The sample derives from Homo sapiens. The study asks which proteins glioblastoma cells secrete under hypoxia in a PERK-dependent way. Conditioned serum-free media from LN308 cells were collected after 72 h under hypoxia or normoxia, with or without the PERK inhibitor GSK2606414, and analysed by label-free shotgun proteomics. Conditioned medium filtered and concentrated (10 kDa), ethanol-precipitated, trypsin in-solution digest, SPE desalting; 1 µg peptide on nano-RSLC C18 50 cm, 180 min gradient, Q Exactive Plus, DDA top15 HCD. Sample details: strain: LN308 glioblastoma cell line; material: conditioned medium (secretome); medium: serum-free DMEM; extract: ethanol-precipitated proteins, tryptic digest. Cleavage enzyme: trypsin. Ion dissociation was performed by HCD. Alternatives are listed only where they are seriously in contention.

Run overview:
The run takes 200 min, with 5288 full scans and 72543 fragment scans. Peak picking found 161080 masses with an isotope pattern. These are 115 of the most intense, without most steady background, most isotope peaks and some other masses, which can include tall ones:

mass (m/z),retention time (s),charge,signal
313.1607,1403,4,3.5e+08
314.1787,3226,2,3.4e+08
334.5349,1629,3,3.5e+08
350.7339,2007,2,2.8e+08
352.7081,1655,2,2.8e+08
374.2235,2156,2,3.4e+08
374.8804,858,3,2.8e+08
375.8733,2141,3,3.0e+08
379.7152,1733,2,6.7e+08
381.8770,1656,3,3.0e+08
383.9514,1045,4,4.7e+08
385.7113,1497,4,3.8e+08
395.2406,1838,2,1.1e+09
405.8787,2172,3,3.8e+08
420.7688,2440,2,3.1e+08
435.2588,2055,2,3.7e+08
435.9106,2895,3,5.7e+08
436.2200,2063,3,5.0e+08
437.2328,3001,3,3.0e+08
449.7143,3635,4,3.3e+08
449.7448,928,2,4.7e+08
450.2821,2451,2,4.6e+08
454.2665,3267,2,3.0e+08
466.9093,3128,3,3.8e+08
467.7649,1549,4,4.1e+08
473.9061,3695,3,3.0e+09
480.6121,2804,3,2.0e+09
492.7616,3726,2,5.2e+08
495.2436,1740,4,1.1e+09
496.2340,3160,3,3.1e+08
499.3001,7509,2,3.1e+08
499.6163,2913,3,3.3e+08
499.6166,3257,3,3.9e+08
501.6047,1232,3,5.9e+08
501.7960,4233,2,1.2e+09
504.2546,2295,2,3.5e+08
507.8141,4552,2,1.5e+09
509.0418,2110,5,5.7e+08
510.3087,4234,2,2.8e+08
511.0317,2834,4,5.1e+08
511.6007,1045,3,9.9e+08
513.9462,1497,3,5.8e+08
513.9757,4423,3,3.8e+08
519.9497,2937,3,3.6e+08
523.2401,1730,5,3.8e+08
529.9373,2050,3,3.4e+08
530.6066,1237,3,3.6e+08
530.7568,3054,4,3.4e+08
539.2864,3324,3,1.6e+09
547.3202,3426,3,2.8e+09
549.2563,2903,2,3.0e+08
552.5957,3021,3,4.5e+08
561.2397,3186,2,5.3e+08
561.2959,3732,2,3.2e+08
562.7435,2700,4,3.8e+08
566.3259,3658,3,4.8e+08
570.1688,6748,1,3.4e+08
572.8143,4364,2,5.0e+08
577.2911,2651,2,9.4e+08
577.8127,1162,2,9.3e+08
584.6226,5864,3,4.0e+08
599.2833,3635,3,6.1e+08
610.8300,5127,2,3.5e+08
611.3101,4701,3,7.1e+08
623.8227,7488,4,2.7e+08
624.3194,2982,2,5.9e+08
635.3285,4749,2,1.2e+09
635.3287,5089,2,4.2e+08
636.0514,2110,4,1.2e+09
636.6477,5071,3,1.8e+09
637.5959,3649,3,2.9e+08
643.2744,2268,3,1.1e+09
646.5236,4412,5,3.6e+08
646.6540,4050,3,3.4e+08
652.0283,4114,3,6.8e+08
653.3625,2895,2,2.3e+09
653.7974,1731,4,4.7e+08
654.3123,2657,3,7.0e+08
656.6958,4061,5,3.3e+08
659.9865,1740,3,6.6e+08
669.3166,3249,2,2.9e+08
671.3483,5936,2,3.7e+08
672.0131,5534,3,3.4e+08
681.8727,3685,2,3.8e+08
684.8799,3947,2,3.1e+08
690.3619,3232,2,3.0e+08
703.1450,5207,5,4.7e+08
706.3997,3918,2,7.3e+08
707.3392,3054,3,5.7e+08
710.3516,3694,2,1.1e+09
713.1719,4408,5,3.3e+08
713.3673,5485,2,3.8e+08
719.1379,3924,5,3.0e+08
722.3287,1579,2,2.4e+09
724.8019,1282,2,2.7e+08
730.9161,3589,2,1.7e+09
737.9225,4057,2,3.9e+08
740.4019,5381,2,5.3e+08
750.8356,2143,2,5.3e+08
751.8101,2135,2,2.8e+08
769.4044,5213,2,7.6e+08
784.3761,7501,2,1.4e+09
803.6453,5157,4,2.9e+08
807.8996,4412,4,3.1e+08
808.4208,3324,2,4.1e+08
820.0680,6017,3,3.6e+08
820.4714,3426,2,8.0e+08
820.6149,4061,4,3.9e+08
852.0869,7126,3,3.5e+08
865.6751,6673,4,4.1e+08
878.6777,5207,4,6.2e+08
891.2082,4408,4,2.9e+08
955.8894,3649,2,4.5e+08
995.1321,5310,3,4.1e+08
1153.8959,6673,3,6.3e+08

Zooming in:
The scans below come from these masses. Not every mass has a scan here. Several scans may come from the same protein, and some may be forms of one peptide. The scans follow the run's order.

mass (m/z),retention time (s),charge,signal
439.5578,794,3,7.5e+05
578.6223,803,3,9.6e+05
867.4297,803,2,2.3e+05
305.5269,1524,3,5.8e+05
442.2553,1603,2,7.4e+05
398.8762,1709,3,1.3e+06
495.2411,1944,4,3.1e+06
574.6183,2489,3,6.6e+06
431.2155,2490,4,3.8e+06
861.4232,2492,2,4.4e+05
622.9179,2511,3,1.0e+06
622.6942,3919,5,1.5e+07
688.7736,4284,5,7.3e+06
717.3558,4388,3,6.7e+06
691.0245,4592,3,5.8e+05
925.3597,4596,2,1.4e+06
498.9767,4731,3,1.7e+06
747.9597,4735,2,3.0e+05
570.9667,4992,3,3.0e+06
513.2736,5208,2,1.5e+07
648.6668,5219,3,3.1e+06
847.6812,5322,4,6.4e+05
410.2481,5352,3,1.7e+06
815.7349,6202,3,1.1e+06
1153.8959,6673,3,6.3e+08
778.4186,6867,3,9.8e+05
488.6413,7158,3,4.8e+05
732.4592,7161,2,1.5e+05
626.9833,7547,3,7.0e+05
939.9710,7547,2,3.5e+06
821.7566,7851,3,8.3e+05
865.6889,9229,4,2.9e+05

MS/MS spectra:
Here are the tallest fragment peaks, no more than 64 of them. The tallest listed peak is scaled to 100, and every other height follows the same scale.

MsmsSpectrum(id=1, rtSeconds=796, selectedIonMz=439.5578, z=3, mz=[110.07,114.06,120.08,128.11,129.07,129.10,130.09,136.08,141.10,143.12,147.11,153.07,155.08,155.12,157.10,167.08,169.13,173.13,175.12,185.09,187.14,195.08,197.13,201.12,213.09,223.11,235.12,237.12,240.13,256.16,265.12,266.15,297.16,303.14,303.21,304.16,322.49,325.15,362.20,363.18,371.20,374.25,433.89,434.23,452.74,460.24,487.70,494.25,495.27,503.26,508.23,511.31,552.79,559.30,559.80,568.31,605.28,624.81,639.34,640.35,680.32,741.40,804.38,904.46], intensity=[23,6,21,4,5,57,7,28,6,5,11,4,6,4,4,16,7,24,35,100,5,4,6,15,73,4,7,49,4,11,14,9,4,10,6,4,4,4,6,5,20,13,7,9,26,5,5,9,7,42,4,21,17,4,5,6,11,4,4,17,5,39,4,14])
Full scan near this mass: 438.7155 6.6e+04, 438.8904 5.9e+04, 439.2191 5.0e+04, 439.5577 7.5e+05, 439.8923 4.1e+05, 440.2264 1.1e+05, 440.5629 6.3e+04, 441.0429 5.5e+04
Assigned peaks: {"175.12": "y1 +R", "303.21": "y2 +K", "374.25": "y3 +A", "511.31": "y4 +H", "256.16": "y4 2+", "640.35": "y5 +E", "741.40": "y6 +T", "371.20": "y6 2+", "904.46": "y7 +Y", "452.74": "y7 2+", "503.26": "y8 2+ +T", "552.79": "y9 2+ +V", "213.09": "b2 +[Delta:H(2)C(2)]-DA", "362.20": "y6-H2O 2+", "494.25": "y8-H2O 2+", "195.08": "b2-H2O", "114.06": "a1", "185.09": "a2", "173.13": "VT-CO internal", "201.12": "VT internal", "237.12": "TY-CO internal", "265.12": "TY internal", "110.07": "immonium H", "136.08": "immonium Y"}
Peptide call: [Delta:H(2)C(2)]-DAVTYTEHAKR, probability 80%

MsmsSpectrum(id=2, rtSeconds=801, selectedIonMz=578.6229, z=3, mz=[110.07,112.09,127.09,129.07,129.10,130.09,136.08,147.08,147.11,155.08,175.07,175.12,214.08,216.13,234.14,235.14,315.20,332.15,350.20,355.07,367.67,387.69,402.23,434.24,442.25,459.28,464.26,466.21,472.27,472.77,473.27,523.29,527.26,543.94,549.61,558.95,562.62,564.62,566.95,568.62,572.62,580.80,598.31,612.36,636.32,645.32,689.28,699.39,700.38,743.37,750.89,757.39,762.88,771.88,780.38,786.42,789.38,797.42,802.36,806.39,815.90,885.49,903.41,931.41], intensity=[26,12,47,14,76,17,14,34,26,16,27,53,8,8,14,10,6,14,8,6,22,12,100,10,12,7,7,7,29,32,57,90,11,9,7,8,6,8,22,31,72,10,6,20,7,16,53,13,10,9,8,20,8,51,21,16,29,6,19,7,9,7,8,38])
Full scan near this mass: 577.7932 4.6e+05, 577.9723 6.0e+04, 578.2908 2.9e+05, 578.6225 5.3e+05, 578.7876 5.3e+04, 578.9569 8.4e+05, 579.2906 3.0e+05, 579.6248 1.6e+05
Assigned peaks: {"175.12": "y1 +R", "459.28": "y3 +QR", "315.20": "y5 2+ +GL", "402.23": "y7 2+ +SS", "523.29": "y9 2+ +LE", "580.80": "y10 2+ +D", "645.32": "y11 2+ +E", "549.61": "y15 3+", "175.07": "b2 +SS", "689.28": "b7", "802.36": "b8 +L", "931.41": "b9 +E", "466.21": "b9 2+", "780.38": "b15 2+", "442.25": "y3-NH3", "612.36": "y5-NH3", "699.39": "y6-NH3", "350.20": "y6-NH3 2+", "786.42": "y7-NH3", "636.32": "y11-H2O 2+", "743.37": "y13-NH3 2+", "771.88": "y14-NH3 2+", "214.08": "b3-H2O", "147.08": "a2", "903.41": "a9", "572.62": "parent-H2O 3+", "112.09": "immonium R-NH3"}
Peptide call: SSGGREDLESSGLQRR, probability 99%

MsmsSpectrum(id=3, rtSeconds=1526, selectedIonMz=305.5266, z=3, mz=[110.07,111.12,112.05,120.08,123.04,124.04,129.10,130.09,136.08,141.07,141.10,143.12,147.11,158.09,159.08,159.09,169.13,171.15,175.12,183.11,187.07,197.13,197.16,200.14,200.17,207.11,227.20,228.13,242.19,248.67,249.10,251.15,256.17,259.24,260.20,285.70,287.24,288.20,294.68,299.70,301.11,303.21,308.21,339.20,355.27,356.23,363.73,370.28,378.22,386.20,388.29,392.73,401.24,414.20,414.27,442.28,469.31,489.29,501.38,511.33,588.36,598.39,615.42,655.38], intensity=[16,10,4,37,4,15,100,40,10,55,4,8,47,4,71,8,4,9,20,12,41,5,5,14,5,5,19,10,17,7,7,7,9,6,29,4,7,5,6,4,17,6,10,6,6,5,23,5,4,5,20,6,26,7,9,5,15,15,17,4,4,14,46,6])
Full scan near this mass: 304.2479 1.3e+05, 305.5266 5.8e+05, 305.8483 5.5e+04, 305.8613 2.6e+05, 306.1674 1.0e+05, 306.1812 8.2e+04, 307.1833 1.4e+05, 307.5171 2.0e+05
Assigned peaks: {"147.11": "y1 +K", "260.20": "y2 +I", "388.29": "y3 +K", "501.38": "y4 +L", "615.42": "y5 +N", "308.21": "y5 2+", "401.24": "y7 2+ +GE", "414.20": "b4", "655.38": "b6 +LK", "129.10": "y1-H2O", "130.09": "y1-NH3", "242.19": "y2-H2O", "370.28": "y3-H2O", "598.39": "y5-NH3", "299.70": "y5-NH3 2+", "363.73": "y6-H2O 2+", "392.73": "y7-NH3 2+", "143.12": "a2", "386.20": "a4", "301.11": "GEN internal", "355.27": "LKI internal", "356.23": "NLK internal", "469.31": "NLKI internal"}
Peptide call: LGENLKIK, probability 99%

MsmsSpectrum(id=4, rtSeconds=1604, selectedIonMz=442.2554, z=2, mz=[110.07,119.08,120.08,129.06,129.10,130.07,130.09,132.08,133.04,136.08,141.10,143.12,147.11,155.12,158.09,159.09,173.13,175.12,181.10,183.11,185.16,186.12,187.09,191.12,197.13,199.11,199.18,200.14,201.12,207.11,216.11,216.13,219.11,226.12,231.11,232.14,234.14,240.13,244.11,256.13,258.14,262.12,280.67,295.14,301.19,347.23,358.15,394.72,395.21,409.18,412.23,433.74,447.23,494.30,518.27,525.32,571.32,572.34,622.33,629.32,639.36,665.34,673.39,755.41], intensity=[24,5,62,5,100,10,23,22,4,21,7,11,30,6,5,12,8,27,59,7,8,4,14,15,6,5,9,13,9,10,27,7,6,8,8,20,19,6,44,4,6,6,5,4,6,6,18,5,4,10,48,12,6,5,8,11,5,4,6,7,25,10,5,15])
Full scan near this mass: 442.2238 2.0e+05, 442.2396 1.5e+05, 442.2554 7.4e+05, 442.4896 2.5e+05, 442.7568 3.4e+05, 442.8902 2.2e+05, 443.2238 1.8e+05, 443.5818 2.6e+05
Assigned peaks: {"147.11": "y1 +K", "234.14": "y2 +S", "347.23": "y3 +L", "494.30": "y4 +F", "755.41": "y6 +NF", "129.10": "y1-H2O", "130.09": "y1-NH3", "216.13": "y2-H2O", "226.12": "b2-NH3", "433.74": "parent-NH3 2+", "409.18": "NFF internal", "120.08": "immonium F"}
Peptide call: KNFFLSK, probability 99%

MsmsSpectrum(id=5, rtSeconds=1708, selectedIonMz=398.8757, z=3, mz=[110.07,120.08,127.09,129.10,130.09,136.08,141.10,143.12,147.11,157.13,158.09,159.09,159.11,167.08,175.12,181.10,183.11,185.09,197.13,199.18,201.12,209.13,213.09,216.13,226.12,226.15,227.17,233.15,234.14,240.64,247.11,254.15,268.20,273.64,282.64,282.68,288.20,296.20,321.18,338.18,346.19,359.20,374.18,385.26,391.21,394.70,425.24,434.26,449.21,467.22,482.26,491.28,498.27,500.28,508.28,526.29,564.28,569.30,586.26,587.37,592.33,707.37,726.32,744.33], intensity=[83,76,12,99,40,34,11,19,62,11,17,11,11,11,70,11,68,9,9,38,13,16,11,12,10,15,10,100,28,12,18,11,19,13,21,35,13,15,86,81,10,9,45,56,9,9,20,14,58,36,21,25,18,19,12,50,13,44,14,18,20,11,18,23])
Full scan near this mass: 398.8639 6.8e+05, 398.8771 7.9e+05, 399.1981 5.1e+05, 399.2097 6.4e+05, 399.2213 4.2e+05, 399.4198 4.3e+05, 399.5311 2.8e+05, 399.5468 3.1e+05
Assigned peaks: {"147.11": "y1 +K", "234.14": "y2 +S", "321.18": "y3 +S", "434.26": "y4 +I", "491.28": "y5 +G", "592.33": "y6 +T", "707.37": "y7 +D", "254.15": "b2 +[Delta:H(2)C(2)]-QV", "391.21": "b3 +H", "129.10": "y1-H2O", "130.09": "y1-NH3", "216.13": "y2-H2O", "374.18": "b3-NH3", "586.26": "b5-NH3", "744.33": "b7-NH3", "127.09": "a1", "226.15": "a2", "449.21": "VHPD internal", "110.07": "immonium H"}
Peptide call: [Delta:H(2)C(2)]-QVHPDTGISSK, probability 70%

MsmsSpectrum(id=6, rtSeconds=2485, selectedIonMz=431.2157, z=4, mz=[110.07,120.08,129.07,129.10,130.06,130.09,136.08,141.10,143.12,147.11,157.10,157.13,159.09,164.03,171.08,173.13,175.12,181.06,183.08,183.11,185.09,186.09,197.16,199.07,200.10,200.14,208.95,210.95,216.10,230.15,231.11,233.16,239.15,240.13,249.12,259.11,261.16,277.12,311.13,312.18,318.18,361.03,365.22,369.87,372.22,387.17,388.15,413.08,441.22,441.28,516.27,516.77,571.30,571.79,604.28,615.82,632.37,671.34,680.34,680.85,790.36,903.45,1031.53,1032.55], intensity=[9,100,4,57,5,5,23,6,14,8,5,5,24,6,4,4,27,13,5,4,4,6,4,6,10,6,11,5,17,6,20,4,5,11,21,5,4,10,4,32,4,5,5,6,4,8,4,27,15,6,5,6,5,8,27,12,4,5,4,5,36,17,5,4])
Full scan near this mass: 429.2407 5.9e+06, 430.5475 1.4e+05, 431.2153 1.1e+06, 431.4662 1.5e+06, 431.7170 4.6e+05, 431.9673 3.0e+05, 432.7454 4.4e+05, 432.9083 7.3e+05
Assigned peaks: {"175.12": "y1 +R", "312.18": "y2 +H", "441.22": "y3 +E", "604.28": "y4 +Y", "790.36": "y5 +W", "903.45": "y6 +I", "516.27": "y7 2+ +K", "615.82": "y9 2+ +AQ", "680.34": "y10 2+ +E", "216.10": "b2 +SQ", "387.17": "y5-NH3 2+", "571.30": "y8-H2O 2+", "571.79": "y8-NH3 2+", "671.34": "y10-H2O 2+", "199.07": "b2-NH3", "200.10": "AQ internal", "249.12": "FE-CO internal", "259.11": "FE-H2O internal", "277.12": "FE internal", "441.28": "AQKI internal", "110.07": "immonium H", "120.08": "immonium F", "136.08": "immonium Y", "159.09": "immonium W", "680.85": "y10 2+ M+1"}
Peptide call: SQFEAQKIWYEHR, probability 99%

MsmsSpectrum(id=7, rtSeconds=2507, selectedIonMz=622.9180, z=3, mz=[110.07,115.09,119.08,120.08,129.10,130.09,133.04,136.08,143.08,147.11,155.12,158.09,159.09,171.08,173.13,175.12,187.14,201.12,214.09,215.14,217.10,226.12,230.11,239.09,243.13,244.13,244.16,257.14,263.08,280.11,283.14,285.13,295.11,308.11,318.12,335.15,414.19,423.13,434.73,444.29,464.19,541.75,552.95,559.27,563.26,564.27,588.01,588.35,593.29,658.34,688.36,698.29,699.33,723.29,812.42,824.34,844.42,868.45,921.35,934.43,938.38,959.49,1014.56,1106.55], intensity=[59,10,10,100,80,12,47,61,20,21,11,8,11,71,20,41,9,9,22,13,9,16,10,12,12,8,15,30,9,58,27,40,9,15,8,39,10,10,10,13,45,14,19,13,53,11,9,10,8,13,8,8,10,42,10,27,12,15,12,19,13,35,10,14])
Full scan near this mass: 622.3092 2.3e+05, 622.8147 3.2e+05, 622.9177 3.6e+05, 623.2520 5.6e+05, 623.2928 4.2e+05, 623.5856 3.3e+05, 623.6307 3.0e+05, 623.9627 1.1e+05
Assigned peaks: {"175.12": "y1 +R", "335.15": "y2 +C[Carbamidomethyl]", "464.19": "y3 +E", "563.26": "y4 +V", "723.29": "y5 +C[Carbamidomethyl]", "824.34": "y6 +T", "938.38": "y7 +N", "308.11": "b2 +C[Carbamidomethyl]F", "423.13": "b3 +D", "158.09": "y1-NH3", "318.12": "y2-NH3", "921.35": "y7-NH3", "133.04": "a1", "280.11": "a2", "120.08": "immonium F"}
Peptide call: C[Carbamidomethyl]FDKFC[Carbamidomethyl]ANTC[Carbamidomethyl]VEC[Carbamidomethyl]R, probability 99%

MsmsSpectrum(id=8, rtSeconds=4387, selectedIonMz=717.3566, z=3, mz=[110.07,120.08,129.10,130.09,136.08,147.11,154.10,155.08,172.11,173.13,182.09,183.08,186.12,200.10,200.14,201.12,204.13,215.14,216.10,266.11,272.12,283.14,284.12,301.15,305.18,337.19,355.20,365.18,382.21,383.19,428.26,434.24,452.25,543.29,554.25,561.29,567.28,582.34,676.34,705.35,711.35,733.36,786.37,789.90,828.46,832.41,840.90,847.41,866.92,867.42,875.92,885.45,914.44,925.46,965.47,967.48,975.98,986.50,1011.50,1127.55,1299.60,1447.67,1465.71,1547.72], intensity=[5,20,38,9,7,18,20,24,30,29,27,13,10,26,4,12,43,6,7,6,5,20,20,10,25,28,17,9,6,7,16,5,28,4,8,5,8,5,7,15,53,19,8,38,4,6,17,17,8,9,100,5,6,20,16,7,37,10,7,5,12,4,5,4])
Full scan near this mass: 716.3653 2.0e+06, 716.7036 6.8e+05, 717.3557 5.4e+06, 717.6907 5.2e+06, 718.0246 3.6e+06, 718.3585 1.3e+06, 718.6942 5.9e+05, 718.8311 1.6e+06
Assigned peaks: {"147.11": "y1 +K", "204.13": "y2 +G", "305.18": "y3 +T", "452.25": "y4 +F", "567.28": "y5 +D", "965.47": "y9", "561.29": "y10 2+ +R", "676.34": "y12 2+ +TE", "1465.71": "y13 +N", "733.36": "y13 2+", "789.90": "y14 2+ +I", "847.41": "y15 2+ +D", "875.92": "y16 2+ +G", "925.46": "y17 2+ +V", "975.98": "y18 2+ +T", "1011.50": "y19 2+ +A", "200.10": "b2 +QA", "301.15": "b3 +T", "129.10": "y1-H2O", "130.09": "y1-NH3", "186.12": "y2-H2O", "434.24": "y4-H2O", "866.92": "y16-H2O 2+", "182.09": "b2-H2O", "183.08": "b2-NH3", "283.14": "b3-H2O", "284.12": "b3-NH3", "382.21": "b4-H2O", "383.19": "b4-NH3", "554.25": "b6-H2O", "840.90": "b16-H2O 2+", "914.44": "b17-H2O 2+", "172.11": "a2", "711.35": "parent-H2O 3+", "155.08": "PG internal", "173.13": "TV-CO internal", "201.12": "TV internal", "216.10": "NT internal", "272.12": "VGD internal", "120.08": "immonium F", "867.42": "y16-H2O 2+ M+1"}
Peptide call: QATVGDINTERPGMLDFTGK, probability 99%

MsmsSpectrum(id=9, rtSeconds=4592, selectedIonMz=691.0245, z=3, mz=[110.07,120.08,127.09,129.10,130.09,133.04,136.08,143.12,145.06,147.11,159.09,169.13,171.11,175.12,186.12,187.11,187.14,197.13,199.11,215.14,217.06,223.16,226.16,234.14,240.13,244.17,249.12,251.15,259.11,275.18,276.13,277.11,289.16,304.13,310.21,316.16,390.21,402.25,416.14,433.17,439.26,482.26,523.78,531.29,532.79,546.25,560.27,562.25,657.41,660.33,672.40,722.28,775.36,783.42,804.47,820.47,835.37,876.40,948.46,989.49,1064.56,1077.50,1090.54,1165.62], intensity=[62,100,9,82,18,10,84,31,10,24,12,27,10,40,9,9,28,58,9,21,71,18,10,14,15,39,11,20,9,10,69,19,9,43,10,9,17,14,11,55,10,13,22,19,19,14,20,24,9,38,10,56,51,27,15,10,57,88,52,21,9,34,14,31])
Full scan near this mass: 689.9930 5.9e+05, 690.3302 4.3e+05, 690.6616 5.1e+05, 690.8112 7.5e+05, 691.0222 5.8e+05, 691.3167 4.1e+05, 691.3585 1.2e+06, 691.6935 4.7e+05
Assigned peaks: {"175.12": "y1 +R", "289.16": "y2 +N", "402.25": "y3 +I", "531.29": "y4 +E", "660.33": "y5 +E", "775.36": "y6 +D", "876.40": "y7 +T", "989.49": "y8 +L", "1090.54": "y9 +T", "197.13": "b2 +[Delta:H(2)C(2)]-LG", "310.21": "b3 +I", "439.26": "b4 +E", "783.42": "b7 +KTD", "275.18": "b5-H2O 2+", "482.26": "b9-H2O 2+", "1064.56": "b10-H2O", "532.79": "b10-H2O 2+", "169.13": "a2"}
Peptide call: [Delta:H(2)C(2)]-LGIEKTDPTTLTDEEINR, probability 85%

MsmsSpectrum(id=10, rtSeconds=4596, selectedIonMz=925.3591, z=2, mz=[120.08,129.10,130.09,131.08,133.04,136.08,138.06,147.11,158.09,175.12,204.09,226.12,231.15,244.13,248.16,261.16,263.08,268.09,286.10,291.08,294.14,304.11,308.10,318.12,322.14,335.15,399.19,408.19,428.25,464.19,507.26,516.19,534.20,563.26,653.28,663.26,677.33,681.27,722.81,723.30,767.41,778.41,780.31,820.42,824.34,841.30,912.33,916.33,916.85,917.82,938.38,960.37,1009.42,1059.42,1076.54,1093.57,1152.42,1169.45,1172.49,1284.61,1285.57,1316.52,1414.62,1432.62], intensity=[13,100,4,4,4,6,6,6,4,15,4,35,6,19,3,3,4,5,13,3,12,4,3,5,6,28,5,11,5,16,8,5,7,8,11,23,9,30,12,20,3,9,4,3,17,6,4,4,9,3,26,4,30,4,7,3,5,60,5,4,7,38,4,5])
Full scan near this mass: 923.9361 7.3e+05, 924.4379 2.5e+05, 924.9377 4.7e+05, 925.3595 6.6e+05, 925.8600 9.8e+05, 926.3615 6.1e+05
Compared with scan 7, this peptide measures about 17.03 Da lighter. The peaks in common include that scan's y1, y2, y3, y4, y5, y6 and y7. Moved by the same mass: scan 7's b2 to 291.08.
Assigned peaks: {"175.12": "y1 +R", "335.15": "y2 +C[Carbamidomethyl]", "464.19": "y3 +E", "563.26": "y4 +V", "723.30": "y5 +C[Carbamidomethyl]", "824.34": "y6 +T", "938.38": "y7 +N", "1009.42": "y8 +A", "1169.45": "y9 +C[Carbamidomethyl]", "1316.52": "y10 +F", "722.81": "y11 2+ +K", "291.08": "b2 +C[Pyro-carbamidomethyl]F", "534.20": "b4 +DK", "681.27": "b5 +F", "841.30": "b6 +C[Carbamidomethyl]", "912.33": "b7 +A", "158.09": "y1-NH3", "318.12": "y2-NH3", "1152.42": "y9-NH3", "516.19": "b4-H2O", "663.26": "b5-H2O", "263.08": "a2", "653.28": "a5", "916.85": "parent-NH3 2+", "244.13": "DK internal", "308.10": "FC[Carbamidomethyl] internal", "120.08": "immonium F", "133.04": "immonium C(cam)"}
Peptide call: C[Pyro-carbamidomethyl]FDKFC[Carbamidomethyl]ANTC[Carbamidomethyl]VEC[Carbamidomethyl]R, probability 75%

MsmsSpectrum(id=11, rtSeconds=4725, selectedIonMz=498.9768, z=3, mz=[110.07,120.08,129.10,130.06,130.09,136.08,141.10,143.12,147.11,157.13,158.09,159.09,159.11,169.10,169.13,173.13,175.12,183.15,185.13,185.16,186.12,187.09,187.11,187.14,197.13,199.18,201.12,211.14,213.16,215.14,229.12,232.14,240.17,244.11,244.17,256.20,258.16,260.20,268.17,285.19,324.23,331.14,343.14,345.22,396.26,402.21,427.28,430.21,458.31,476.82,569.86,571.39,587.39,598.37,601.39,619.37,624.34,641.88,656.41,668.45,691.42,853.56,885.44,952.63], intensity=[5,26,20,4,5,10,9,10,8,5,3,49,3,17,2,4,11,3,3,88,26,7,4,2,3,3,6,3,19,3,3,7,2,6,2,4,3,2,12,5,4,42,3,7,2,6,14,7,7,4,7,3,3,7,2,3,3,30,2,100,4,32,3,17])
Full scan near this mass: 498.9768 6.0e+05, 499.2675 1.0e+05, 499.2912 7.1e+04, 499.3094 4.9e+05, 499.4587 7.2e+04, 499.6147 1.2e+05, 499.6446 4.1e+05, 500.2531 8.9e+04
Assigned peaks: {"175.12": "y1 +R", "232.14": "y2 +G", "345.22": "y3 +I", "458.31": "y4 +I", "571.39": "y5 +I", "668.45": "y6 +P", "853.56": "y7 +K[Carbamidomethyl]", "427.28": "y7 2+", "952.63": "y8 +V", "476.82": "y8 2+", "569.86": "y9 2+ +W", "598.37": "y10 2+ +G", "641.88": "y11 2+ +S", "691.42": "y12 2+ +V", "213.16": "b2 +LV", "158.09": "y1-NH3", "185.16": "a2", "159.11": "VS-CO internal", "169.10": "VS-H2O internal", "183.15": "PI-CO internal", "187.11": "VS internal", "211.14": "PI internal", "244.11": "GW internal", "285.19": "VK[Carbamidomethyl] internal", "324.23": "PII internal", "331.14": "SGW internal", "396.26": "K[Carbamidomethyl]PI internal", "430.21": "VSGW internal", "159.09": "immonium W"}
Peptide call: LVSGWVK[Carbamidomethyl]PIIIGR, probability 90%

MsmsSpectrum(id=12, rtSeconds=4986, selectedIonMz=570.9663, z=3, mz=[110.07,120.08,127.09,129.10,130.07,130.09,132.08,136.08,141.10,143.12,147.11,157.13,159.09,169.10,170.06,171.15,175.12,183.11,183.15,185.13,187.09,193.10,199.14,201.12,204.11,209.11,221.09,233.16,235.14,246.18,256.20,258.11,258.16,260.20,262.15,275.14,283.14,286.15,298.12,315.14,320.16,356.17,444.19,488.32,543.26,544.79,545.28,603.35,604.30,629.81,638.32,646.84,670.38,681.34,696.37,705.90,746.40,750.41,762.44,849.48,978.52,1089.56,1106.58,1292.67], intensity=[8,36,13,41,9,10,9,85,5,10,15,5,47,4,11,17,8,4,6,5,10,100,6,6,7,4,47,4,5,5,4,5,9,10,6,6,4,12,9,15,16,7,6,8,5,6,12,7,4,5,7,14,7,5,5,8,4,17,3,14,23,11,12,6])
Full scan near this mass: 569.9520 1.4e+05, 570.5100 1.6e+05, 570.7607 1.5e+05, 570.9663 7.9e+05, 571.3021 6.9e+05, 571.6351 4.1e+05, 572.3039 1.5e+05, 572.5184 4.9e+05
Assigned peaks: {"147.11": "y1 +K", "246.18": "y2 +V", "488.32": "y4 +NK", "603.35": "y5 +D", "750.41": "y6 +F", "849.48": "y7 +V", "978.52": "y8 +E", "1106.58": "y9 +Q", "1292.67": "y10 +W", "646.84": "y10 2+", "696.37": "y11 2+ +V", "221.09": "b2 +GY", "320.16": "b3 +V", "129.10": "y1-H2O", "130.09": "y1-NH3", "1089.56": "y9-NH3", "544.79": "y9-H2O 2+", "545.28": "y9-NH3 2+", "638.32": "y10-NH3 2+", "193.10": "a2", "171.15": "VV-CO internal", "199.14": "VV internal", "258.11": "QE internal", "258.16": "VW-CO internal", "286.15": "VW internal", "315.14": "WQ internal", "444.19": "WQE internal", "543.26": "VWQE internal", "120.08": "immonium F", "136.08": "immonium Y", "159.09": "immonium W"}
Peptide call: GYVVWQEVFDNKVK, probability 99%

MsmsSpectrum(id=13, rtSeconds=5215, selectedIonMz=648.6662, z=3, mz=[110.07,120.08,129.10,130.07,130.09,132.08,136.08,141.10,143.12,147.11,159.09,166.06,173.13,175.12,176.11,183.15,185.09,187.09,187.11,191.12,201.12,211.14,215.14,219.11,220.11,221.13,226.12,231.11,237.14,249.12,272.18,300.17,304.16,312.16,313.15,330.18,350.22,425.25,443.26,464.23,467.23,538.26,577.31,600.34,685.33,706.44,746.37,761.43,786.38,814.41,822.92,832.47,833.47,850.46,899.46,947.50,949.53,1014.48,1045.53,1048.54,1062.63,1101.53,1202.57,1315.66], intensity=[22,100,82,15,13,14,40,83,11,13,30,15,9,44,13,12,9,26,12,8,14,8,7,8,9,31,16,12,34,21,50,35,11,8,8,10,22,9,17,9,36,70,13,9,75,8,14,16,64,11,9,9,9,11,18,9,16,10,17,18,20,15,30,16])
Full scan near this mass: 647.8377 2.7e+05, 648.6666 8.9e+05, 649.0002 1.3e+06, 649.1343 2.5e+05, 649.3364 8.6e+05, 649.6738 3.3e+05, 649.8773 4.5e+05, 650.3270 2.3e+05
Assigned peaks: {"175.12": "y1 +R", "304.16": "y2 +E", "467.23": "y3 +Y", "538.26": "y4 +A", "685.33": "y5 +F", "786.38": "y6 +T", "899.46": "y7 +L", "1014.48": "y8 +D", "1101.53": "y9 +S", "1202.57": "y10 +T", "1315.66": "y11 +L", "822.92": "y14 2+ +SNK", "300.17": "b2 +LW", "1045.53": "b9", "814.41": "y14-NH3 2+", "272.18": "a2", "191.12": "FA-CO internal", "215.14": "LT internal", "219.11": "FA internal", "221.13": "TF-CO internal", "231.11": "TF-H2O internal", "249.12": "TF internal", "330.18": "SNK internal", "443.26": "SNKL internal", "120.08": "immonium F", "136.08": "immonium Y", "159.09": "immonium W"}
Peptide call: LWSNKLTSDLTFAYER, probability 99%

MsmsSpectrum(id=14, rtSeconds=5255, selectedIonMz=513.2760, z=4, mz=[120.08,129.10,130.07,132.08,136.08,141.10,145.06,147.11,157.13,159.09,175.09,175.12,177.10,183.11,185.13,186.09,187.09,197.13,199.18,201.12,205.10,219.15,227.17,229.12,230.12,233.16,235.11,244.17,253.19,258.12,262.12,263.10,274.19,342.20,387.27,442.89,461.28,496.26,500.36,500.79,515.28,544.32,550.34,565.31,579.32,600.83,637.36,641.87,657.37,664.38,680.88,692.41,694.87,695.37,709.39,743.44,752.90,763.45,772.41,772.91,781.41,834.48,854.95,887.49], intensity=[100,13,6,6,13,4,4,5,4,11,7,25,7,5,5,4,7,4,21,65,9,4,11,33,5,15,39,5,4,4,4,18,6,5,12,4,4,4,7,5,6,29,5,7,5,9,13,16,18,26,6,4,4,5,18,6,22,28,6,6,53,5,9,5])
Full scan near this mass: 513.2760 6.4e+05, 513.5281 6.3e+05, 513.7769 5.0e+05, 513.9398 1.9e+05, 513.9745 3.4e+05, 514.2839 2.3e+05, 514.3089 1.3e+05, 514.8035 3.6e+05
Assigned peaks: {"175.12": "y1 +R", "461.28": "y4 +TGK", "834.48": "y7 +PYL", "544.32": "y9 2+ +PR", "637.36": "y10 2+ +W", "680.88": "y11 2+ +S", "709.39": "y12 2+ +G", "752.90": "y13 2+ +S", "781.41": "y14 2+ +G", "854.95": "y15 2+ +F", "229.12": "b2 +DL", "342.20": "b3 +L", "772.41": "y14-H2O 2+", "201.12": "a2", "145.06": "GS internal", "177.10": "FG-CO internal", "199.18": "LL-CO internal", "205.10": "FG internal", "227.17": "LL internal", "120.08": "immonium F", "136.08": "immonium Y", "159.09": "immonium W", "772.91": "y14-H2O 2+ M+1"}
Peptide call: DLLFGSGSWPRPYLTGKR, probability 99%

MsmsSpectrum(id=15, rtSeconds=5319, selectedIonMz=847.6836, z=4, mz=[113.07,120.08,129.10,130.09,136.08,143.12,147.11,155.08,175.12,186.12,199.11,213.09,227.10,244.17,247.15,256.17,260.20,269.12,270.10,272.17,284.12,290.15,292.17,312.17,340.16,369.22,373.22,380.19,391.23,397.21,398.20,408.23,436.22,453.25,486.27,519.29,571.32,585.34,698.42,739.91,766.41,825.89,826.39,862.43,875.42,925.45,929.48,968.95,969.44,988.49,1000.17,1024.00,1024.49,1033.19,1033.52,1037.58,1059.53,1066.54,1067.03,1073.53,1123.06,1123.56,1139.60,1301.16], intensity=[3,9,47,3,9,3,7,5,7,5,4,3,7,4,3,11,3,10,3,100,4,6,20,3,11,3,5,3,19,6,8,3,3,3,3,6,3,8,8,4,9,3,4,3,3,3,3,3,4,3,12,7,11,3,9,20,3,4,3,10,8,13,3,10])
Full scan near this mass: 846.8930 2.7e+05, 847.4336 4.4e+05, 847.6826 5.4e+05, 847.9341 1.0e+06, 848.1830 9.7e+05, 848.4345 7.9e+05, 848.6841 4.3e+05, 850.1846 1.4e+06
Assigned peaks: no ion series assigned
Peptide call: no confident match

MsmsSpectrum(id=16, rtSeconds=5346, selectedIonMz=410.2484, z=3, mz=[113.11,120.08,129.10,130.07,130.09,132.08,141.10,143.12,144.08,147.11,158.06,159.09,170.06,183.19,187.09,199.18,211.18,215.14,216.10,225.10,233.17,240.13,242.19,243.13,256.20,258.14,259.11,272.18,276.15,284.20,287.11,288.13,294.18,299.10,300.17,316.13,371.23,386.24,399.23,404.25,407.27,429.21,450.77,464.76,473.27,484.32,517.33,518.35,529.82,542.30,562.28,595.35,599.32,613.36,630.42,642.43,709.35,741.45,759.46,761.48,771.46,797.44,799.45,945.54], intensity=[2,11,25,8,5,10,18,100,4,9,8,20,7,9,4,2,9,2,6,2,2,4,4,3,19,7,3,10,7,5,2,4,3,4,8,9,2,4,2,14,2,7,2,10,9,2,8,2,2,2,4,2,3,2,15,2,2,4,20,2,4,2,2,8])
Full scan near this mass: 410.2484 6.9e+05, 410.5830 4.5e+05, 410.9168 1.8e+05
Assigned peaks: {"147.11": "y1 +K", "276.15": "y2 +E", "404.25": "y3 +K", "517.33": "y4 +I", "630.42": "y5 +L", "759.46": "y6 +E", "945.54": "y7 +W", "473.27": "y7 2+", "284.20": "b2 +[Carbamidomethyl]-II", "599.32": "b4 +WE", "129.10": "y1-H2O", "130.09": "y1-NH3", "258.14": "y2-H2O", "386.24": "y3-H2O", "741.45": "y6-H2O", "371.23": "y6-H2O 2+", "464.76": "y7-NH3 2+", "143.12": "a1", "256.20": "a2", "215.14": "EL-CO internal", "242.19": "IK internal", "243.13": "EL internal", "272.18": "IW-CO internal", "288.13": "WE-CO internal", "300.17": "IW internal", "316.13": "WE internal", "429.21": "IWE internal", "159.09": "immonium W"}
Peptide call: [Carbamidomethyl]-IIWELIKEK, probability 70%

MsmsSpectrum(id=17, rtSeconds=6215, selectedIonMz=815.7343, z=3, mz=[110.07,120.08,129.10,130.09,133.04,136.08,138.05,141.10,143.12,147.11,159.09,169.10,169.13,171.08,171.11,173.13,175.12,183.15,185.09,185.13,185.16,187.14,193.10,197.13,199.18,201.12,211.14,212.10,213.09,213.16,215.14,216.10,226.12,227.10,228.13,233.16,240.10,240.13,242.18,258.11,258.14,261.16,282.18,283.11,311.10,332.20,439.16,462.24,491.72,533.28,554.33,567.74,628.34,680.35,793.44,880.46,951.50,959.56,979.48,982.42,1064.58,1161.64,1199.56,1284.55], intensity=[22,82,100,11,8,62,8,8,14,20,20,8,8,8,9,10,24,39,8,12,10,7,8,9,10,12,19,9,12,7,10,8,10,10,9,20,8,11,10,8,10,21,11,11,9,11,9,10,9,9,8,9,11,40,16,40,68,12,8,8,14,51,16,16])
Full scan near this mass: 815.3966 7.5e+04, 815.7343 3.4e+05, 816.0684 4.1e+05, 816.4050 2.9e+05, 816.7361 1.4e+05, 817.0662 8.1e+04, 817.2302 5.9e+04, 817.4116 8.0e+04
Assigned peaks: {"175.12": "y1 +R", "462.24": "y3 +WT", "533.28": "y4 +A", "680.35": "y5 +F", "793.44": "y6 +I", "880.46": "y7 +S", "951.50": "y8 +A", "1064.58": "y9 +I", "1161.64": "y10 +P", "311.10": "b2 +M[Oxidation]Y", "439.16": "b3 +Q", "982.42": "b8", "491.72": "b8 2+", "1284.55": "b11 +STN", "283.11": "a2", "173.13": "SI-CO internal", "183.15": "PI-CO internal", "185.13": "IA internal", "201.12": "SI internal", "211.14": "PI internal", "212.10": "NP internal", "216.10": "TN internal", "233.16": "IF-CO internal", "240.10": "QE-H2O internal", "258.11": "QE internal", "261.16": "IF internal", "282.18": "PIA internal", "332.20": "IFA internal", "120.08": "immonium F", "136.08": "immonium Y", "159.09": "immonium W"}
Peptide call: M[Oxidation]YQKGQETSTNPIASIFAWTR, probability 99%

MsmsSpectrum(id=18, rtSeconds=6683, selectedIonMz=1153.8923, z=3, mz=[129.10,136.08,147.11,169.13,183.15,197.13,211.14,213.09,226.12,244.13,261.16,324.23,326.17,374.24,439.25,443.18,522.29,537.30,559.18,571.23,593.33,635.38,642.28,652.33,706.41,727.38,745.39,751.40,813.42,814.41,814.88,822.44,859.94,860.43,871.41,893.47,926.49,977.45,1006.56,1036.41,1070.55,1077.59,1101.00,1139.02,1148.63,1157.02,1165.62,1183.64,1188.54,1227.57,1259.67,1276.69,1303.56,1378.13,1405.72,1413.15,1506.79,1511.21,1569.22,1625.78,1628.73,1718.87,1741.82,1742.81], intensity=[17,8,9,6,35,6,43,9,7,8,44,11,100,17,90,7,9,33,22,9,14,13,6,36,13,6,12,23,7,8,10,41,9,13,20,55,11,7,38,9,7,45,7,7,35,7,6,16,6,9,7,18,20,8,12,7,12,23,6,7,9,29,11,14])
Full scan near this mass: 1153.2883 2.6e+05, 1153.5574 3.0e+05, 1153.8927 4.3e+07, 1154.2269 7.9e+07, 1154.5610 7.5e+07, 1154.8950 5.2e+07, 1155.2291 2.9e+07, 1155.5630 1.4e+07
Assigned peaks: no ion series assigned
Peptide call: unassigned

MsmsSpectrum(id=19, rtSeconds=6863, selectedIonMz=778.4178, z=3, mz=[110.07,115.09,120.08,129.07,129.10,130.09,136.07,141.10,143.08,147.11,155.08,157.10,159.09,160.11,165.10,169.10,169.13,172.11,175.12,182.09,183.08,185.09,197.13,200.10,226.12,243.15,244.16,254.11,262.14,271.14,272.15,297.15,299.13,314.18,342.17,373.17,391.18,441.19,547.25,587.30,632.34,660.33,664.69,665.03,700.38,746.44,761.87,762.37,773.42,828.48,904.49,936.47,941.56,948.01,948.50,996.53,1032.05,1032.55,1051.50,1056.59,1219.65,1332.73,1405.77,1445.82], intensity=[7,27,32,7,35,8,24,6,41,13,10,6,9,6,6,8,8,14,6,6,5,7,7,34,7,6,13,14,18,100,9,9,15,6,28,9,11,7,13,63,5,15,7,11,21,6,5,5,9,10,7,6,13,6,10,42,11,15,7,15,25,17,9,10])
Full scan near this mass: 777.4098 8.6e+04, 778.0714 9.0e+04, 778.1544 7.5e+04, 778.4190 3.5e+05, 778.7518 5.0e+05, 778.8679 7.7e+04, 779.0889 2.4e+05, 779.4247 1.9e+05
Assigned peaks: {"147.11": "y1 +K", "262.14": "y2 +D", "391.18": "y3 +E", "587.30": "y5 +PV", "700.38": "y6 +L", "828.48": "y7 +K", "941.56": "y8 +L", "1056.59": "y9 +D", "1219.65": "y10 +Y", "1332.73": "y11 +L", "1445.82": "y12 +L", "904.49": "y15 2+ +SFQ", "948.01": "y16 2+ +S", "996.53": "y17 2+ +P", "1032.05": "y18 2+ +A", "143.08": "b2 +AA", "271.14": "b3 +Q", "342.17": "b4 +A", "129.10": "y1-H2O", "130.09": "y1-NH3", "373.17": "y3-H2O", "254.11": "b3-NH3", "115.09": "a2", "243.15": "a3", "314.18": "a4", "141.10": "AP-CO internal", "157.10": "PS-CO internal", "169.10": "AP internal", "169.13": "PV-CO internal", "172.11": "AQ-CO internal", "185.09": "PS internal", "197.13": "PV internal", "200.10": "AQ internal", "297.15": "QAP internal", "441.19": "PVED internal", "547.25": "PSSFQ internal", "660.33": "PSSFQL internal", "120.08": "immonium F", "136.07": "immonium Y", "948.50": "y16 2+ M+1", "1032.55": "y18 2+ M+1"}
Peptide call: AAQAPSSFQLLYDLKLPVEDK, probability 99%

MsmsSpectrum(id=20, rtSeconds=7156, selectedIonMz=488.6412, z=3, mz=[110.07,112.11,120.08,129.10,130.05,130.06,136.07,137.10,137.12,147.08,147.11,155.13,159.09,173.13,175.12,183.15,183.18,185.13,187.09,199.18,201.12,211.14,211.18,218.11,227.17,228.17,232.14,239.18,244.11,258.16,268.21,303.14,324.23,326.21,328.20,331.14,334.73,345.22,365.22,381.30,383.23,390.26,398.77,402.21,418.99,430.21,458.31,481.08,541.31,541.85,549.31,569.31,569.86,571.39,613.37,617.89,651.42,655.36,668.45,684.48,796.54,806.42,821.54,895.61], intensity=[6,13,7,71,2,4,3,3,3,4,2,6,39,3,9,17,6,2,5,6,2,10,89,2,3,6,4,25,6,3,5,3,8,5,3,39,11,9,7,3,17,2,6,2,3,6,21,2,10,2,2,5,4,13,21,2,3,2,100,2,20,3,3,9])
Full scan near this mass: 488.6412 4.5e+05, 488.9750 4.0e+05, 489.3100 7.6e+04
Relative to scan 11, this peptide measures about 31.01 Da lighter. Shared peaks include scan 11's y1, y2, y3, y4, y5 and y6.
Assigned peaks: {"175.12": "y1 +R", "232.14": "y2 +G", "345.22": "y3 +I", "458.31": "y4 +I", "571.39": "y5 +I", "668.45": "y6 +P", "334.73": "y6 2+", "796.54": "y7 +K", "398.77": "y7 2+", "895.61": "y8 +V", "569.86": "y10 2+ +GW", "613.37": "y11 2+ +S", "239.18": "b2 +[Delta:H(2)C(2)]-LV", "326.21": "b3 +S", "383.23": "b4 +G", "569.31": "b5 +W", "328.20": "y3-NH3", "651.42": "y6-NH3", "390.26": "y7-NH3 2+", "365.22": "b4-H2O", "112.11": "a1", "211.18": "a2", "541.31": "a5", "183.15": "PI-CO internal", "199.18": "II-CO internal", "211.14": "PI internal", "227.17": "II internal", "228.17": "VK internal", "244.11": "GW internal", "324.23": "PII internal", "331.14": "SGW internal", "430.21": "VSGW internal", "159.09": "immonium W"}
Peptide call: [Delta:H(2)C(2)]-LVSGWVKPIIIGR, probability 90%

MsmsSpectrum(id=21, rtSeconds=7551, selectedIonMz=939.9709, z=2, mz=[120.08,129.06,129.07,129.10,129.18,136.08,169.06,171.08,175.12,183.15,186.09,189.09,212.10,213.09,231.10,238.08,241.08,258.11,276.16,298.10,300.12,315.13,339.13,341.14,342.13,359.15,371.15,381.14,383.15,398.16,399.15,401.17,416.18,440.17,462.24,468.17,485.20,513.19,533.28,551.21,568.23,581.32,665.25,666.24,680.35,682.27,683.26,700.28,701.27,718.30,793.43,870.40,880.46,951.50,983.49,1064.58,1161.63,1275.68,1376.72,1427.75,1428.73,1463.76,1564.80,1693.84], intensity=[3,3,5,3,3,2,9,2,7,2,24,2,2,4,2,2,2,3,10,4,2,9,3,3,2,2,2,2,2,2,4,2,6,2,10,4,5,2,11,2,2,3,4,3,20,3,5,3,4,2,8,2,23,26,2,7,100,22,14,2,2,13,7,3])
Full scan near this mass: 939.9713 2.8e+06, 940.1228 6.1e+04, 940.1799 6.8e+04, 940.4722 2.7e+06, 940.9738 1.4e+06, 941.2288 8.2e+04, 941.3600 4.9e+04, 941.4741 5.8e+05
Against scan 17, this peptide measures about 566.25 Da lighter. The peaks in common include scan 17's y3, y4, y5, y6, y7, y8, y9 and y10. Shifted by that mass: scan 17's b8 to 416.18 (b4 here), b11 to 718.30 (b7 here).
Assigned peaks: {"175.12": "y1 +R", "276.16": "y2 +T", "462.24": "y3 +W", "533.28": "y4 +A", "680.35": "y5 +F", "793.43": "y6 +I", "880.46": "y7 +S", "951.50": "y8 +A", "1064.58": "y9 +I", "1161.63": "y10 +P", "581.32": "y10 2+", "1275.68": "y11 +N", "1376.72": "y12 +T", "1463.76": "y13 +S", "1564.80": "y14 +T", "1693.84": "y15 +E", "186.09": "b2 +GQ", "315.13": "b3 +E", "416.18": "b4 +T", "718.30": "b7 +STN", "169.06": "b2-NH3", "298.10": "b3-NH3", "398.16": "b4-H2O", "399.15": "b4-NH3", "485.20": "b5-H2O", "700.28": "b7-H2O", "701.27": "b7-NH3", "171.08": "TS-H2O internal", "189.09": "TS internal", "212.10": "NP internal", "213.09": "ET-H2O internal", "231.10": "ET internal", "258.11": "QE internal", "341.14": "QET-H2O internal", "359.15": "QET internal", "120.08": "immonium F"}
Peptide call: GQETSTNPIASIFAWTR, probability 99%

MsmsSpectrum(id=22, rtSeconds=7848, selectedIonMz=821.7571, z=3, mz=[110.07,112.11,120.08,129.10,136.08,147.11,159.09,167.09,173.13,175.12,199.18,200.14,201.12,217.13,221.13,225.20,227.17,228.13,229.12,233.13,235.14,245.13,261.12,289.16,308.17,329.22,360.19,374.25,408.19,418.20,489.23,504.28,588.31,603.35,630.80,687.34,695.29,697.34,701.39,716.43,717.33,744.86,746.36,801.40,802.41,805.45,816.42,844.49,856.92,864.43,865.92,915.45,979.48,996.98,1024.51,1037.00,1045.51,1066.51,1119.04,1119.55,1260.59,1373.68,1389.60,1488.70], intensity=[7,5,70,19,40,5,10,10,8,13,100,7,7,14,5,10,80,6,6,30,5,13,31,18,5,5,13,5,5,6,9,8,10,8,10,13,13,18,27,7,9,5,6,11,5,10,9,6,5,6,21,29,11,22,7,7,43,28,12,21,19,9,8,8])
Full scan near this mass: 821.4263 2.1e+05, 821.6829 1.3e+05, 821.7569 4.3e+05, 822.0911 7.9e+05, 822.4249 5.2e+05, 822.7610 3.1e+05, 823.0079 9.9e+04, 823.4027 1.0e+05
Assigned peaks: {"175.12": "y1 +R", "289.16": "y2 +N", "418.20": "y3 +E", "588.31": "y5 +GI", "701.39": "y6 +L", "816.42": "y7 +D", "979.48": "y8 +Y", "1066.51": "y9 +S", "1260.59": "y10 +H[Carbamidomethyl]", "630.80": "y10 2+", "1373.68": "y11 +L", "687.34": "y11 2+", "1488.70": "y12 +D", "744.86": "y12 2+", "801.40": "y13 2+ +L", "865.92": "y14 2+ +E", "915.45": "y15 2+ +V", "996.98": "y16 2+ +Y", "1045.51": "y17 2+ +P", "697.34": "y17 3+", "1119.04": "y18 2+ +F", "746.36": "y18 3+", "227.17": "b2 +LI", "374.25": "b3 +F", "856.92": "y14-H2O 2+", "1037.00": "y17-NH3 2+", "199.18": "a2", "201.12": "VE-CO internal", "217.13": "FP-CO internal", "229.12": "VE internal", "233.13": "PY-CO internal", "245.13": "FP internal", "261.12": "PY internal", "308.17": "LH[Carbamidomethyl] internal", "360.19": "PYV internal", "408.19": "FPY internal", "489.23": "PYVE internal", "110.07": "immonium H", "120.08": "immonium F", "136.08": "immonium Y", "1119.55": "y18 2+ M+1"}
Peptide call: LIFPYVELDLH[Carbamidomethyl]SYDLGIENR, probability 90%

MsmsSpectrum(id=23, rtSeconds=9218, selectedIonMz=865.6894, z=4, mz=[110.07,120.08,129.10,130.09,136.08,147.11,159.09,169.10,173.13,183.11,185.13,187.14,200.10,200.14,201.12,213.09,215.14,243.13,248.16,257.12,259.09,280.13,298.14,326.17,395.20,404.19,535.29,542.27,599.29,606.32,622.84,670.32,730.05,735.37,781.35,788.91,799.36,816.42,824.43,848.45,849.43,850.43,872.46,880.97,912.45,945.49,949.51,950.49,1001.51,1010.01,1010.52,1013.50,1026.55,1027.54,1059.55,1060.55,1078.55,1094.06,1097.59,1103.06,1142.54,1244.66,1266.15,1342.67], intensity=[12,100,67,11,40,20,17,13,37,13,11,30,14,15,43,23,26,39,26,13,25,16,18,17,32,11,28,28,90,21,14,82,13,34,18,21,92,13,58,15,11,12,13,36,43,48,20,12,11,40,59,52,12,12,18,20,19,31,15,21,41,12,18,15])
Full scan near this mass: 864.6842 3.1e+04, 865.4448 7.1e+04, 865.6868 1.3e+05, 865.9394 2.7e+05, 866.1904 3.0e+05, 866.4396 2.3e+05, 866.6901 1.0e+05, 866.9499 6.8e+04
Assigned peaks: {"147.11": "y1 +K", "248.16": "y2 +T", "395.20": "y3 +M[Oxidation]", "542.27": "y4 +F", "599.29": "y5 +G", "670.32": "y6 +A", "799.36": "y7 +E", "912.45": "y8 +I", "1013.50": "y9 +T", "1142.54": "y10 +E", "200.14": "b2 +AK", "1026.55": "b9", "1097.59": "b10 +A", "1244.66": "b11 +F", "622.84": "b11 2+", "788.91": "b14 2+ +FAN", "824.43": "b15 2+ +A", "880.97": "b16 2+ +L", "945.49": "b17 2+ +E", "1010.01": "b18 2+ +E", "1059.55": "b19 2+ +V", "1103.06": "b20 2+ +S", "816.42": "b22 3+ +IE", "129.10": "y1-H2O", "130.09": "y1-NH3", "535.29": "y5-CH4SO", "606.32": "y6-CH4SO", "735.37": "y7-CH4SO", "848.45": "y8-CH4SO", "949.51": "y9-CH4SO", "1078.55": "y10-CH4SO", "183.11": "b2-NH3", "872.46": "b16-NH3 2+", "1094.06": "b20-H2O 2+", "173.13": "SI-CO internal", "185.13": "LA internal", "187.14": "TI-CO internal", "201.12": "SI internal", "215.14": "TI internal", "243.13": "EL internal", "257.12": "ANA internal", "259.09": "EE internal", "404.19": "FANA internal", "120.08": "immonium F", "1010.52": "b18 2+ M+1"}
Peptide call: AKLDNNKELAFFANALEEVSIETIEAGFM[Oxidation]TK, probability 99%

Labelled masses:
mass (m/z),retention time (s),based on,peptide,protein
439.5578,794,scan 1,[Delta:H(2)C(2)]-DAVTYTEHAKR (uncertain),"H4C1, if the peptide is right"
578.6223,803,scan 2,SSGGREDLESSGLQRR,JPT1
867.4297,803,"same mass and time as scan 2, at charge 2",SSGGREDLESSGLQRR,JPT1
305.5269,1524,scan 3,LGENLKIK,IDH1
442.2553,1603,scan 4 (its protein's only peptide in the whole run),KNFFLSK,RNF114 (rests on one peptide)
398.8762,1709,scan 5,[Delta:H(2)C(2)]-QVHPDTGISSK (uncertain),"H2BC5 (or a close relative), if the peptide is right"
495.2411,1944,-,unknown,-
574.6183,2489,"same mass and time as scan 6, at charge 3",SQFEAQKIWYEHR,IDH1
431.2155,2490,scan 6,SQFEAQKIWYEHR,IDH1
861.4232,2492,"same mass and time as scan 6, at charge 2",SQFEAQKIWYEHR,IDH1
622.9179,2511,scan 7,C[Carbamidomethyl]FDKFC[Carbamidomethyl]ANTC[Carbamidomethyl]VEC[Carbamidomethyl]R,FHL1
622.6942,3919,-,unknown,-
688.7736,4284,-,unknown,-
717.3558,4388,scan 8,QATVGDINTERPGMLDFTGK,DBI
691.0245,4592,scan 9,[Delta:H(2)C(2)]-LGIEKTDPTTLTDEEINR,MTHFD1
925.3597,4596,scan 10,C[Pyro-carbamidomethyl]FDKFC[Carbamidomethyl]ANTC[Carbamidomethyl]VEC[Carbamidomethyl]R (uncertain),"FHL1, if the peptide is right"
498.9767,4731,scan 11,LVSGWVK[Carbamidomethyl]PIIIGR,IDH1
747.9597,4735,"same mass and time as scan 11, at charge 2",LVSGWVK[Carbamidomethyl]PIIIGR,IDH1
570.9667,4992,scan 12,GYVVWQEVFDNKVK,HEXA
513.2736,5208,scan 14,DLLFGSGSWPRPYLTGKR,HEXA
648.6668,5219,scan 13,LWSNKLTSDLTFAYER,HEXA
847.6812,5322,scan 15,unknown,-
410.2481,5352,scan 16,[Carbamidomethyl]-IIWELIKEK (uncertain),"IDH1, if the peptide is right"
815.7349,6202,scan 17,M[Oxidation]YQKGQETSTNPIASIFAWTR,IDH1
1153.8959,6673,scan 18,unknown,-
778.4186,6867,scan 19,AAQAPSSFQLLYDLKLPVEDK,MTHFD1
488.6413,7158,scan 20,[Delta:H(2)C(2)]-LVSGWVKPIIIGR,IDH1
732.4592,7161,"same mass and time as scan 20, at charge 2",[Delta:H(2)C(2)]-LVSGWVKPIIIGR,IDH1
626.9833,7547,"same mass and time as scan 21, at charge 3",GQETSTNPIASIFAWTR,IDH1
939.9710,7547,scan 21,GQETSTNPIASIFAWTR,IDH1
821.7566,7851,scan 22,LIFPYVELDLH[Carbamidomethyl]SYDLGIENR,IDH1
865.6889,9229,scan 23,AKLDNNKELAFFANALEEVSIETIEAGFM[Oxidation]TK,IDH1

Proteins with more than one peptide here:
- Scans 3, 6, 11, 17, 20, 21, 22 and 23: 7 peptides of Isocitrate dehydrogenase [NADP] cytoplasmic (IDH1, O75874). These scans cover residues 30-49, 120-132, 237-249, 318-338, 344-374 and 401-408 of its 414 residues. Scan 16 may belong here too.
- Scans 9 and 19: 2 peptides of C-1-tetrahydrofolate synthase, cytoplasmic (MTHFD1, P11586). These scans cover residues 500-517 and 805-825 of its 935 residues.
- Scans 12, 13 and 14: 3 peptides of Beta-hexosaminidase subunit alpha (HEXA, P06865). These scans cover residues 70-87, 369-382 and 484-499 of its 529 residues.